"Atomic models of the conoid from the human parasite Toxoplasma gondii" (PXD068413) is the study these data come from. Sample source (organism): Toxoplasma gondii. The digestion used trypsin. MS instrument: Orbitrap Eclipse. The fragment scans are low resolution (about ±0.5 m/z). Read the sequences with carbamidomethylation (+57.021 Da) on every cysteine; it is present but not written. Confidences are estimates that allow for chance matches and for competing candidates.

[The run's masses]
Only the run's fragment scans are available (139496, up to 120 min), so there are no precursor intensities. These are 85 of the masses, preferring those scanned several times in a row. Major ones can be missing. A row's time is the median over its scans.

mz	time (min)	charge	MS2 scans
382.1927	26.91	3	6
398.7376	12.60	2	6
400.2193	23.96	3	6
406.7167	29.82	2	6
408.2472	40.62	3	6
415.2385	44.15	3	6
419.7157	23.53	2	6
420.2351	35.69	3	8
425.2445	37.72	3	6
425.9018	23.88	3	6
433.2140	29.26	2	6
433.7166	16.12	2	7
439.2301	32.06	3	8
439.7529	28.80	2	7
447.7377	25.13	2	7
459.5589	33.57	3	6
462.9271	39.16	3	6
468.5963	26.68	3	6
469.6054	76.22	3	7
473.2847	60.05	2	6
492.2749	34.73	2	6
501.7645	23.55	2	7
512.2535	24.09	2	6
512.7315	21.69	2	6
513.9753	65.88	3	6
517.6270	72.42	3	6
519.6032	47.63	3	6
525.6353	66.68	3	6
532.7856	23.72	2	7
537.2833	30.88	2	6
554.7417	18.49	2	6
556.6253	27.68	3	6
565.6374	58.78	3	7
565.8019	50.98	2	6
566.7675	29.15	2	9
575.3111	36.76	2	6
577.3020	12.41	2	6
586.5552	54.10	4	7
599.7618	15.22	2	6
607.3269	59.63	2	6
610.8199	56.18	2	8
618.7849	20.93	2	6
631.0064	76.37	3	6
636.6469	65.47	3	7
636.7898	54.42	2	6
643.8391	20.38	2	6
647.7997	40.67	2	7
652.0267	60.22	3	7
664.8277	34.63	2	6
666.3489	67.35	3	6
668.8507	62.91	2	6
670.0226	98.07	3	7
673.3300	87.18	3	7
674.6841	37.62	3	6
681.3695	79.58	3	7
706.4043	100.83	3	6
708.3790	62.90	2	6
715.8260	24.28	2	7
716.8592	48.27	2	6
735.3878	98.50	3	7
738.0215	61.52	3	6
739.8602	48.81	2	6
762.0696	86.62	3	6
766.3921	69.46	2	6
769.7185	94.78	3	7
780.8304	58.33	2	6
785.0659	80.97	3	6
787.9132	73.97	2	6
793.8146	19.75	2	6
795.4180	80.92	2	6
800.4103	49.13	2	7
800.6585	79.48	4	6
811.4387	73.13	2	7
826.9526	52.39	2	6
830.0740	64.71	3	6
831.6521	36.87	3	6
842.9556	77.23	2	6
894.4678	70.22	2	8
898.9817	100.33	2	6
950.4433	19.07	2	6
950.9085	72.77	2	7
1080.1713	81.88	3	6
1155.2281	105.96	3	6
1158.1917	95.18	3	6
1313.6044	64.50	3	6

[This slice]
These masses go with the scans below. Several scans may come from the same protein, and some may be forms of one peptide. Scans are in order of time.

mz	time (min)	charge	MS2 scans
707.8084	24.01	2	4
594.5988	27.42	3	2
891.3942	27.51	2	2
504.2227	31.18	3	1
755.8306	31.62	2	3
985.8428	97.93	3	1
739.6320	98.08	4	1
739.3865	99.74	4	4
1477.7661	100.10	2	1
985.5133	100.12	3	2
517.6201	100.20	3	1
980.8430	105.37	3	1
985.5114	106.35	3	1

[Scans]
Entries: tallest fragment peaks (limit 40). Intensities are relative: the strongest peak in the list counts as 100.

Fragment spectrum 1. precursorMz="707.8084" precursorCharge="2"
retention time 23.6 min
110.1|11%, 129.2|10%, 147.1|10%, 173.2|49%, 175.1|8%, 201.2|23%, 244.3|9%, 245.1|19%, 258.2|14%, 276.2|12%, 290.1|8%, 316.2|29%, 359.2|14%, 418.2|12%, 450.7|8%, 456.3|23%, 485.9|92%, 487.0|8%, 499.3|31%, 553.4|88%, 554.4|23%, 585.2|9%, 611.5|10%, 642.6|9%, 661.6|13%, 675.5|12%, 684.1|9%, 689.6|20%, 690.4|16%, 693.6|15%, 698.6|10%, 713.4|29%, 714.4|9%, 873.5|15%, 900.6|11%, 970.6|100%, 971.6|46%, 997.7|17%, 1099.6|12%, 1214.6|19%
Leading candidate: SLDEPCCPPPSR (0.99)
Source protein: Uncharacterized protein (TGME49_313780, A0A125YIG0)
Assigned peaks: y1 +R 175.1, y3 +PS 359.2, y4 +P 456.3, y5 +P 553.4, y6 +C 713.4, y7 +C 873.5, y8 +P 970.6, y8++ 485.9, y9 +E 1099.6, y10 +D 1214.6, b2 +SL 201.2, b3 +D 316.2, y2-H2O 244.3, a2 173.2, y5 iso1 554.4, y6 iso1 714.4, y8 iso1 971.6

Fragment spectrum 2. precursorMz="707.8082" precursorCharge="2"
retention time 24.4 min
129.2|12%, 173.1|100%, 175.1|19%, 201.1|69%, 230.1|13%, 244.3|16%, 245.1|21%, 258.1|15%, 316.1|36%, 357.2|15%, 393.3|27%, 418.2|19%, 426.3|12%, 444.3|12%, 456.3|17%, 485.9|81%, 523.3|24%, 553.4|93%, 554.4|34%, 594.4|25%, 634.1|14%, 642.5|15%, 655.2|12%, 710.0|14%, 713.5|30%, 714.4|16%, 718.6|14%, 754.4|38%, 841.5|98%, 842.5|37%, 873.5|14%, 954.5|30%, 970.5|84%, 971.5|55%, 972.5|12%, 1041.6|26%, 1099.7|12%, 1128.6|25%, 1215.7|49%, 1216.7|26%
Same precursor as scan 1. Recurring here: that scan's y1, y4, y5, y6, y7, y8, y8++ and y9.
Leading candidate: SLDEPCCPPPSR (0.99)
Source protein: Uncharacterized protein (TGME49_313780, A0A125YIG0)
Assigned peaks: y1 +R 175.1, y4 +PPS 456.3, y5 +P 553.4, y6 +C 713.5, y6++ 357.2, y7 +C 873.5, y8 +P 970.5, y8++ 485.9, y9 +E 1099.7, b2 +SL 201.1, b3 +D 316.1, y2-H2O 244.3, y2-NH3 245.1, a2 173.1, y5 iso1 554.4, y6 iso1 714.4, y8 iso1 971.5

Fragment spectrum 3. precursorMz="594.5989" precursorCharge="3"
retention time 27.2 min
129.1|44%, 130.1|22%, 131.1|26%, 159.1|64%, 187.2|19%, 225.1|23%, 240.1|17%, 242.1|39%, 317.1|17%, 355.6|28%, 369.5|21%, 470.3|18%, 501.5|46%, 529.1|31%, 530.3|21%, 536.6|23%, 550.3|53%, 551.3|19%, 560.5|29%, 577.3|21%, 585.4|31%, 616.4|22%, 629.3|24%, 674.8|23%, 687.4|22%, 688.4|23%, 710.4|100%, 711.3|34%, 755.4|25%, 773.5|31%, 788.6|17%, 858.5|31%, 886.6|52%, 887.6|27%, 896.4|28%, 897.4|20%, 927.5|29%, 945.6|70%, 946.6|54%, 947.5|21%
Leading candidate: DRQQTGSLWCGSCAR (0.99)
Source protein: Uncharacterized protein (TGME49_313780, A0A125YIG0)
Assigned peaks: y5 550.3, y6 +C 710.4, y7 +W 896.4, y10++ +GSL 577.3, b5 629.3, b7 +GS 773.5, b8 +L 886.6, b7-H2O 755.4, W immonium 159.1, y5 iso1 551.3, y6 iso1 711.3, b8 iso1 887.6, y7 iso1 897.4

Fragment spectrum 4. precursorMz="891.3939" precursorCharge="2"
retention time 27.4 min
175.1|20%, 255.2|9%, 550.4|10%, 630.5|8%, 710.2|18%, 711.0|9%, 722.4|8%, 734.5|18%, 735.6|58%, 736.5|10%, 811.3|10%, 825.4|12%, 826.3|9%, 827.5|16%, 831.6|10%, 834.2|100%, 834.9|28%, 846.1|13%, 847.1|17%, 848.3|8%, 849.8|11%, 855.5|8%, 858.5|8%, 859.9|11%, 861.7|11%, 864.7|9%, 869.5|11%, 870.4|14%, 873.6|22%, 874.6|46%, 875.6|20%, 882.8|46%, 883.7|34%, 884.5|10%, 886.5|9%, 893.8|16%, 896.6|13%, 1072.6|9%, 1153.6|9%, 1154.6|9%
Same neutral mass as scan 3, in a different charge state and at about the same time. Shared peaks include scan 3's b8, y5, y6 and y7.
Leading candidate: DRQQTGSLWCGSCAR (0.90)
Source protein: Uncharacterized protein (TGME49_313780, A0A125YIG0)
Assigned peaks: y1 +R 175.1, y5 550.4, y6 +C 710.2, y7 +W 896.6, y10 +GSL 1153.6, y14++ 834.2, b8 886.5, b9 +W 1072.6, b2-NH3 255.2, b8-NH3 869.5, precursor-H2O++ 882.8, y6 iso1 711.0

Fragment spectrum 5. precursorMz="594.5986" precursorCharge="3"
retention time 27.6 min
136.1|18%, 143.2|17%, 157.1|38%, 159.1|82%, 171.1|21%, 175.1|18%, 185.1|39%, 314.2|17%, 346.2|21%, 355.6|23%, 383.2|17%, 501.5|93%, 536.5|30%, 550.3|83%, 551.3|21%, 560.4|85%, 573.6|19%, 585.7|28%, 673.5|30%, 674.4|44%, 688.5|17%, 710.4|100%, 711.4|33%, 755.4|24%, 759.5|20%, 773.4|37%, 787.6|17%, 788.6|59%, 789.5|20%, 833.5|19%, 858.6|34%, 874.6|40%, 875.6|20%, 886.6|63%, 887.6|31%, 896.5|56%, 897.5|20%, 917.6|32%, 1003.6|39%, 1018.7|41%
The same neutral mass as scan 4, in a different charge state and at about the same time. Shared peaks include that scan's b8, y1, y5, y6 and y7.
Leading candidate: DRQQTGSLWCGSCAR (0.99)
Source protein: Uncharacterized protein (TGME49_313780, A0A125YIG0)
Assigned peaks: y1 +R 175.1, y5 550.3, y6 +C 710.4, y7 +W 896.5, b7 773.4, b8 +L 886.6, y1-H2O 157.1, b3-NH3 383.2, b7-H2O 755.4, W immonium 159.1, y5 iso1 551.3, y6 iso1 711.4, b8 iso1 887.6, y7 iso1 897.5

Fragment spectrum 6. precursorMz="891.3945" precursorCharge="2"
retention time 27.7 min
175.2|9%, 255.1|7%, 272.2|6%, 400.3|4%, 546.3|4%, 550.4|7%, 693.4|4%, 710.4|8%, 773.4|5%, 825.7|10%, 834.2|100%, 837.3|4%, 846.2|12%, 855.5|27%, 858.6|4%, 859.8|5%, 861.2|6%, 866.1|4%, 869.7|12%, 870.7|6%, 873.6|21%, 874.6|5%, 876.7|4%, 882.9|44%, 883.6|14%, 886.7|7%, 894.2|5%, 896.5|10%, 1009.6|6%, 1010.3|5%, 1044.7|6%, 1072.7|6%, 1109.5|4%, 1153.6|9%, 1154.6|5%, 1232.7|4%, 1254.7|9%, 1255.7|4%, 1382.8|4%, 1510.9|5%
The same neutral mass as scan 3, in a different charge state and at about the same time. The peaks in common include that scan's b7, b8, y5, y6 and y7.
Leading candidate: DRQQTGSLWCGSCAR (0.99)
Source protein: Uncharacterized protein (TGME49_313780, A0A125YIG0)
Assigned peaks: y1 +R 175.2, y5 550.4, y6 +C 710.4, y7 +W 896.5, y8 +L 1009.6, y10 +GS 1153.6, y11 +T 1254.7, y12 +Q 1382.8, y13 +Q 1510.9, y14++ +R 834.2, b2 +DR 272.2, b3 +Q 400.3, b7 773.4, b8 +L 886.7, b9 +W 1072.7, b10 +C 1232.7, y6-NH3 693.4, b2-NH3 255.1, b8-NH3 869.7, a8 858.6, a9 1044.7, precursor-H2O++ 882.9, b8-NH3 iso1 870.7, y10 iso1 1154.6, y11 iso1 1255.7

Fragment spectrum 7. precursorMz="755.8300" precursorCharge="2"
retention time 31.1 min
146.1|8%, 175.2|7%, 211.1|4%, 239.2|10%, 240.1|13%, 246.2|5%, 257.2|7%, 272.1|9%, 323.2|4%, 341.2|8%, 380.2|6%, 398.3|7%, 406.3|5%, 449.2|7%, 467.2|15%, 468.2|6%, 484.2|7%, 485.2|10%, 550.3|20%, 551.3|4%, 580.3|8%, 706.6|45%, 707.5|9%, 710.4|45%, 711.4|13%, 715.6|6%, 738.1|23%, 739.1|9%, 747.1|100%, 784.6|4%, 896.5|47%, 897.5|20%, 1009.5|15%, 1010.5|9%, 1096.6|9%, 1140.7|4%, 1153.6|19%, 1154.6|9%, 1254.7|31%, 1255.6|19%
Relative to scan 4, this peptide measures about 271.13 Da lighter. Shared peaks include scan 4's y1, y5, y6, y7 and y10.
Leading candidate: QQTGSLWCGSCAR (0.99)
Source protein: Uncharacterized protein (TGME49_313780, A0A125YIG0)
Assigned peaks: y1 +R 175.2, y2 +A 246.2, y3 +C 406.3, y5 +GS 550.3, y6 +C 710.4, y7 +W 896.5, y8 +L 1009.5, y9 +S 1096.6, y10 +G 1153.6, y11 +T 1254.7, b2 +QQ 257.2, b2-H2O 239.2, b2-NH3 240.1, b3-NH3 341.2, b4-NH3 398.3, b5-H2O 484.2, b5-NH3 485.2, b7-NH3 784.6, precursor-H2O++ 747.1, y5 iso1 551.3, y6 iso1 711.4, y7 iso1 897.5, y8 iso1 1010.5, y10 iso1 1154.6, y11 iso1 1255.6

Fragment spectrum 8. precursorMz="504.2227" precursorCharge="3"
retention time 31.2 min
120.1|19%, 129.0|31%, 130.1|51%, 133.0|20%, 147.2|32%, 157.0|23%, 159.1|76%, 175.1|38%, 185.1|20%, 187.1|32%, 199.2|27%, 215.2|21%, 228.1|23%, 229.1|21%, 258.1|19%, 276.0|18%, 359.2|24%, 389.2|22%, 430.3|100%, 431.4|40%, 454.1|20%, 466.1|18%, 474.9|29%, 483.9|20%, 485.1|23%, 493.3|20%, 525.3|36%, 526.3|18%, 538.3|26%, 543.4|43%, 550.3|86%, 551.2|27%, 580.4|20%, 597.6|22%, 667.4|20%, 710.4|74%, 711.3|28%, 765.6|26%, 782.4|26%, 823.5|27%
The same neutral mass as scan 7, at another charge and at about the same time. Shared peaks include scan 7's y1, y5 and y6.
Leading candidate: QQTGSLWCGSCAR (0.90)
Source protein: Uncharacterized protein (TGME49_313780, A0A125YIG0)
Assigned peaks: y1 +R 175.1, y4 +SCA 493.3, y5 +G 550.3, y6 +C 710.4, y2-H2O 228.1, y3-NH3 389.2, W immonium 159.1, y5 iso1 551.2, y6 iso1 711.3

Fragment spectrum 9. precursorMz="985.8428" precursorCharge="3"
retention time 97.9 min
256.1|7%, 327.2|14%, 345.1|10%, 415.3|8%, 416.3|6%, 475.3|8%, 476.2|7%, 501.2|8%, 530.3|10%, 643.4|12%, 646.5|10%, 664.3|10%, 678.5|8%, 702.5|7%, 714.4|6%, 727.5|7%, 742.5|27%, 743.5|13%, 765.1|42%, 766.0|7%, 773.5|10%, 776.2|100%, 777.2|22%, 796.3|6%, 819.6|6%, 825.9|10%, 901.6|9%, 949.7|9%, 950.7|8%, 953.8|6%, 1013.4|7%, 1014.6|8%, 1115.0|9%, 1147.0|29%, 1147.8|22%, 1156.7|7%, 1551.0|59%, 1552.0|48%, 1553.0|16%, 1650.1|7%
Leading candidate: DASAVGYPAVM(ox)N(deam)LVPPSIAALQAGHVFSR (0.60) / DASAVGYPAVM(ox)NLVPPSIAALQAGHVFSR at M+1 (0.15)
A deamidated peptide is hard to tell from a heavier isotope of the unmodified one.
Source protein: Uncharacterized protein (TGME49_313780, A0A125YIG0), if the peptide is right
Assigned peaks (top candidate): y6 702.5, y7 +A 773.5, y8 +Q 901.6, y9 +L 1014.6, y11 +AA 1156.7, y14++ +PSI 727.5, y15 +P 1551.0, y15++ 776.2, y16 +V 1650.1, y16++ 825.9, y19++ +M(ox)N(deam)L 1013.4, y22++ +PAV 1147.0, y22+++ 765.1, b4 345.1, b6 +VG 501.2, b7 +Y 664.3, b3-H2O 256.1, b4-H2O 327.2, b7-H2O 646.5, y15 iso1 1552.0

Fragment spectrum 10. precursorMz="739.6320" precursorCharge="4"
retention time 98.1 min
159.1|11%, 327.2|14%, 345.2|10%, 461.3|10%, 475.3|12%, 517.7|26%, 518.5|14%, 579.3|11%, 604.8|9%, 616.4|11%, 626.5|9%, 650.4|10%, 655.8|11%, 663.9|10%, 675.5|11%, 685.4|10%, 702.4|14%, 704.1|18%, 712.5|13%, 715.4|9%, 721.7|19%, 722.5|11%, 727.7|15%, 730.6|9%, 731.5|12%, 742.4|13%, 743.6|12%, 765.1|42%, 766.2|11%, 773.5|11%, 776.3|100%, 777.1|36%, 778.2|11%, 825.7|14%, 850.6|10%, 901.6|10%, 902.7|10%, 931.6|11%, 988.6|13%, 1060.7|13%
Leading candidate: DASAVGYPAVM(ox)NLVPPSIAALQ(deam)AGHVFSR (0.55) / DASAVGYPAVM(ox)N(deam)LVPPSIAALQAGHVFSR (0.25)
The fragments leave the site open.
Source protein: Uncharacterized protein (TGME49_313780, A0A125YIG0), if the peptide is right
Assigned peaks (top candidate): y6 702.4, y7 +A 773.5, y8 +Q(deam) 902.7, y15++ 776.3, y22+++ 765.1, b4 345.2, b10 931.6, y6-NH3 685.4, b4-H2O 327.2, b15-H2O++ 742.4, a2 159.1

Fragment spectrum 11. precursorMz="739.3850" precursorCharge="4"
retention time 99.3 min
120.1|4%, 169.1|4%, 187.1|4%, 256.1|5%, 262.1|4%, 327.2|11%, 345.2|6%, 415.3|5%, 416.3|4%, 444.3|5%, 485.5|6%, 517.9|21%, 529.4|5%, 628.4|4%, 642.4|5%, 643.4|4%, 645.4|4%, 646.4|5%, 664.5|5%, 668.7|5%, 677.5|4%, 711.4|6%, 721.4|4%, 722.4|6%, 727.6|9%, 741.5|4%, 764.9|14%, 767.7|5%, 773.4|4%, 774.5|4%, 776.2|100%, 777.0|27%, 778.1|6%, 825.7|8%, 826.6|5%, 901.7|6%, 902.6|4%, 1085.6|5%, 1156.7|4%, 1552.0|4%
Leading candidate: DASAVGYPAVM(ox)NLVPPSIAALQAGHVFSR (0.90)
Source protein: Uncharacterized protein (TGME49_313780, A0A125YIG0)
Assigned peaks: y2 +SR 262.1, y5 +HVF 645.4, y7 +AG 773.4, y8 +Q 901.7, y10 +AL 1085.6, y11 +A 1156.7, y14++ +PSI 727.6, y14+++ 485.5, y15++ +P 776.2, y15+++ 517.9, y16++ +V 825.7, y22+++ 764.9, b2 +DA 187.1, b4 +SA 345.2, b5 +V 444.3, b7 +GY 664.5, y5-NH3 628.4, b2-H2O 169.1, b3-H2O 256.1, b4-H2O 327.2, b7-H2O 646.4, F immonium 120.1, y8 iso1 902.6

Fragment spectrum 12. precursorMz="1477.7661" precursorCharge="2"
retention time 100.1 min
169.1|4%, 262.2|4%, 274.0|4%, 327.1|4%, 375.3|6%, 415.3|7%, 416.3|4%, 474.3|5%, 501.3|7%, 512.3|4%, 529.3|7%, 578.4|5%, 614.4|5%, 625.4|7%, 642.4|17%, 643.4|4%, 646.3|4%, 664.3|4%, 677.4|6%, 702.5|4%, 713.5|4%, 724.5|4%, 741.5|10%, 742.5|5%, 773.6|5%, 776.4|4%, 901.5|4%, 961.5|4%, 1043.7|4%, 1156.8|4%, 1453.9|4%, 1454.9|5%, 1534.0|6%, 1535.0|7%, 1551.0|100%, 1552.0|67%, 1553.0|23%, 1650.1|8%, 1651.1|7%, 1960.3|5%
Same neutral mass as scan 11, in a different charge state. The peaks in common include that scan's b7, y2, y7, y8, y11 and y15++.
Leading candidate: DASAVGYPAVM(ox)NLVPPSIAALQAGHVFSR (0.90)
Source protein: Uncharacterized protein (TGME49_313780, A0A125YIG0)
Assigned peaks: y2 +SR 262.2, y6 702.5, y7 +A 773.6, y8 +Q 901.5, y11 +AAL 1156.8, y14 +PSI 1453.9, y15 +P 1551.0, y15++ 776.4, y16 +V 1650.1, b6 501.3, b7 +Y 664.3, y15-NH3 1534.0, b2-H2O 169.1, y14 iso1 1454.9, y15-NH3 iso1 1535.0, y15 iso1 1552.0, y16 iso1 1651.1

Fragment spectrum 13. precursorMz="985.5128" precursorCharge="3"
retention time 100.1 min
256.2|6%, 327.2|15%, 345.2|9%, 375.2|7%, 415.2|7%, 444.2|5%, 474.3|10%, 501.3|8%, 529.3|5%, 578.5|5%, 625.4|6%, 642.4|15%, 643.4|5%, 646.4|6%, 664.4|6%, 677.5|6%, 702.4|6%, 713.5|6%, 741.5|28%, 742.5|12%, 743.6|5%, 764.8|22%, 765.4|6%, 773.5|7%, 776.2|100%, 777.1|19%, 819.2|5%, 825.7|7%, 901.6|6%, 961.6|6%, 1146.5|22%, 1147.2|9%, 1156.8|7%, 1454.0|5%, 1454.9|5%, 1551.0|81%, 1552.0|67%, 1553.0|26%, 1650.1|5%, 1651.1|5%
The same neutral mass as scan 12, at another charge and at about the same time. Recurring here: scan 12's y6, y7, y8, y11, y14, y15, y15++ and y16.
Leading candidate: DASAVGYPAVM(ox)NLVPPSIAALQAGHVFSR (0.90)
Source protein: Uncharacterized protein (TGME49_313780, A0A125YIG0)
Assigned peaks: y6 702.4, y7 +A 773.5, y8 +Q 901.6, y11 +AAL 1156.8, y14 +PSI 1454.0, y15 +P 1551.0, y15++ 776.2, y16 +V 1650.1, y16++ 825.7, y22++ 1146.5, y22+++ 764.8, y23+++ +Y 819.2, b4 345.2, b5 +V 444.2, b6 +G 501.3, b7 +Y 664.4, b3-H2O 256.2, b4-H2O 327.2, b7-H2O 646.4, y14 iso1 1454.9, y15 iso1 1552.0, y16 iso1 1651.1

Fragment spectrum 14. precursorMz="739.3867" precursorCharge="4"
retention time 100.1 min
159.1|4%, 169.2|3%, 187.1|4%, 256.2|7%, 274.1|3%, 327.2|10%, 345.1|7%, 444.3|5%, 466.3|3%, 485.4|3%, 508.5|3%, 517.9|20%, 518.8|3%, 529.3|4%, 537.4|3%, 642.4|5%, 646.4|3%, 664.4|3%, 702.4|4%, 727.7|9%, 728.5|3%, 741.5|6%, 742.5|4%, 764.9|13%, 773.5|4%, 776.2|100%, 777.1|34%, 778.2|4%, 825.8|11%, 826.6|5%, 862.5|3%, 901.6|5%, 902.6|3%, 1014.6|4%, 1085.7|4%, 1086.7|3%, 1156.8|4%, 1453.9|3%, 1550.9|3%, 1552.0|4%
Same neutral mass as scan 12, in a different charge state and at about the same time. Shared peaks include scan 12's b7, y6, y7, y8, y11, y14, y15 and y15++.
Leading candidate: DASAVGYPAVM(ox)NLVPPSIAALQAGHVFSR (0.99)
Source protein: Uncharacterized protein (TGME49_313780, A0A125YIG0)
Assigned peaks: y4 508.5, y6 +GH 702.4, y7 +A 773.5, y8 +Q 901.6, y9 +L 1014.6, y10 +A 1085.7, y11 +A 1156.8, y14 +PSI 1453.9, y14++ 727.7, y14+++ 485.4, y15 +P 1550.9, y15++ 776.2, y15+++ 517.9, y16++ +V 825.8, y22+++ 764.9, b2 +DA 187.1, b3 +S 274.1, b4 +A 345.1, b5 +V 444.3, b7 +GY 664.4, b10++ +PAV 466.3, b2-H2O 169.2, b3-H2O 256.2, b4-H2O 327.2, b7-H2O 646.4, a2 159.1, y8 iso1 902.6, y10 iso1 1086.7, y15 iso1 1552.0

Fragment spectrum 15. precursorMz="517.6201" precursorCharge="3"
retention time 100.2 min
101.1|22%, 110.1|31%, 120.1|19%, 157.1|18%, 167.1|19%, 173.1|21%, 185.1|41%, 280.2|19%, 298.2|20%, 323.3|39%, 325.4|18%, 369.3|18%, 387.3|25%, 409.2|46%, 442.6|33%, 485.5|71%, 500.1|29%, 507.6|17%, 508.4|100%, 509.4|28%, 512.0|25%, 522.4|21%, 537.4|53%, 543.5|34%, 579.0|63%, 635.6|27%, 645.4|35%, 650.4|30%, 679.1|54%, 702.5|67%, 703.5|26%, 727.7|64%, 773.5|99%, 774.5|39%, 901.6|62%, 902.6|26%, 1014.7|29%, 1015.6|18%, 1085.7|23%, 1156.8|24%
Compared with scan 11, this peptide measures about 1403.67 Da lighter. Recurring here: that scan's y5, y7, y8, y10, y11, y14++ and y14+++.
Leading candidate: PPSIAALQAGHVFSR (0.99)
Source protein: Uncharacterized protein (TGME49_313780, A0A125YIG0)
Assigned peaks: y3 +FSR 409.2, y4 +V 508.4, y5 +H 645.4, y5++ 323.3, y6 +G 702.5, y7 +A 773.5, y7++ 387.3, y8 +Q 901.6, y9 +L 1014.7, y10 +A 1085.7, y10++ 543.5, y11 +A 1156.8, y11++ 579.0, y12++ +I 635.6, y13++ +S 679.1, y14++ +P 727.7, y14+++ 485.5, b6 537.4, b7 +L 650.4, b11++ 522.4, y1-H2O 157.1, precursor-H2O+++ 512.0, H immonium 110.1, F immonium 120.1, y4 iso1 509.4, y6 iso1 703.5, y7 iso1 774.5, y8 iso1 902.6, y9 iso1 1015.6

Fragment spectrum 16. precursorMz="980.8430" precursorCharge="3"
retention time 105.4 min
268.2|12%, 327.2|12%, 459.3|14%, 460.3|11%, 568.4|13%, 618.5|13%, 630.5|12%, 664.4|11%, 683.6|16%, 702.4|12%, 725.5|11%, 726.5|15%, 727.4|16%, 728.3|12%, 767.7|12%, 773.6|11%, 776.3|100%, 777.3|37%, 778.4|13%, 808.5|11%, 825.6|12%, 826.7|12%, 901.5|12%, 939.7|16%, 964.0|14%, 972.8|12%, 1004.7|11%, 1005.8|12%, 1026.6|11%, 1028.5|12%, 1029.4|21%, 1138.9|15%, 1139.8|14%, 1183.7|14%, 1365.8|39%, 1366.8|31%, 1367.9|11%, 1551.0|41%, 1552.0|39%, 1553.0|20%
Leading candidate: DASAVGYPAVMN(deam)LVPPSIAALQAGHVFSR at M+1 (0.90)
Source protein: Uncharacterized protein (TGME49_313780, A0A125YIG0)
Assigned peaks: y6 702.4, y7 +A 773.6, y8 +Q 901.5, y15 1551.0, y15++ 776.3, y16++ +V 825.6, y18++ +N(deam)L 939.7, y22++ 1138.9, b7 664.4, b4-H2O 327.2, y14++ or y21+++ 727.4, y15 iso1 1552.0

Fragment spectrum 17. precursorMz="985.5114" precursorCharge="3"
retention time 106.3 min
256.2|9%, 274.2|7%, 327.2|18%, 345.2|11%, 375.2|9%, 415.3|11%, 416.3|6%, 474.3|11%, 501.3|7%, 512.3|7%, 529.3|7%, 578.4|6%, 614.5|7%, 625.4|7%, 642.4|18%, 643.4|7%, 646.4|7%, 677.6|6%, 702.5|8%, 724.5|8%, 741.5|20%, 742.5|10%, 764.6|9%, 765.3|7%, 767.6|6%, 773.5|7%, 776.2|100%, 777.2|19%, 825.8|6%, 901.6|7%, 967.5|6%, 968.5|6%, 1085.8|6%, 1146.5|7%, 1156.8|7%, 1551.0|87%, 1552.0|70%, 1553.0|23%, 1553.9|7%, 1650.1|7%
Same neutral mass as scan 11, in a different charge state, but 7 min later. The peaks in common include that scan's b4, y7, y8, y10, y11, y15++, y16++ and y22+++.
Leading candidate: DASAVGYPAVM(ox)NLVPPSIAALQAGHVFSR (0.90)
Source protein: Uncharacterized protein (TGME49_313780, A0A125YIG0)
Assigned peaks: y6 702.5, y7 +A 773.5, y8 +Q 901.6, y10 +AL 1085.8, y11 +A 1156.8, y15 1551.0, y15++ 776.2, y16 +V 1650.1, y16++ 825.8, y22+++ 764.6, b3 +DAS 274.2, b4 +A 345.2, b6 +VG 501.3, b3-H2O 256.2, b4-H2O 327.2, b7-H2O 646.4, y15 iso1 1552.0

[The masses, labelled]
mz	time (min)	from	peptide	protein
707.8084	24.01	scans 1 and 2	SLDEPCCPPPSR	Uncharacterized protein (A0A125YIG0)
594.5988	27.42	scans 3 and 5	DRQQTGSLWCGSCAR	Uncharacterized protein (A0A125YIG0)
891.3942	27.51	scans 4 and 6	DRQQTGSLWCGSCAR	Uncharacterized protein (A0A125YIG0)
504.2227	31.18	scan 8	QQTGSLWCGSCAR	Uncharacterized protein (A0A125YIG0)
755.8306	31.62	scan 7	QQTGSLWCGSCAR	Uncharacterized protein (A0A125YIG0)
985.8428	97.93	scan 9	DASAVGYPAVM(ox)N(deam)LVPPSIAALQAGHVFSR (uncertain)	Uncharacterized protein (A0A125YIG0), if the peptide is right
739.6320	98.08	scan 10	DASAVGYPAVM(ox)NLVPPSIAALQ(deam)AGHVFSR (uncertain)	Uncharacterized protein (A0A125YIG0), if the peptide is right
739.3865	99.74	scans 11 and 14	DASAVGYPAVM(ox)NLVPPSIAALQAGHVFSR	Uncharacterized protein (A0A125YIG0)
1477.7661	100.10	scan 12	DASAVGYPAVM(ox)NLVPPSIAALQAGHVFSR	Uncharacterized protein (A0A125YIG0)
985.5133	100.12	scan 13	DASAVGYPAVM(ox)NLVPPSIAALQAGHVFSR	Uncharacterized protein (A0A125YIG0)
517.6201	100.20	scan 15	PPSIAALQAGHVFSR	Uncharacterized protein (A0A125YIG0)
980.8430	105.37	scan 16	DASAVGYPAVMN(deam)LVPPSIAALQAGHVFSR at M+1	Uncharacterized protein (A0A125YIG0)
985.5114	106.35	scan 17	DASAVGYPAVM(ox)NLVPPSIAALQAGHVFSR	Uncharacterized protein (A0A125YIG0)

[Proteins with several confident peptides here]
- Scans 1, 2, 3, 4, 5, 6, 7, 8, 11, 12, 13, 14, 15, 16 and 17: 5 peptides of Uncharacterized protein (TGME49_313780, A0A125YIG0). These scans cover residues 2-13, 407-435 and 449-463 of its 463 residues. Scans 9 and 10 may belong here too.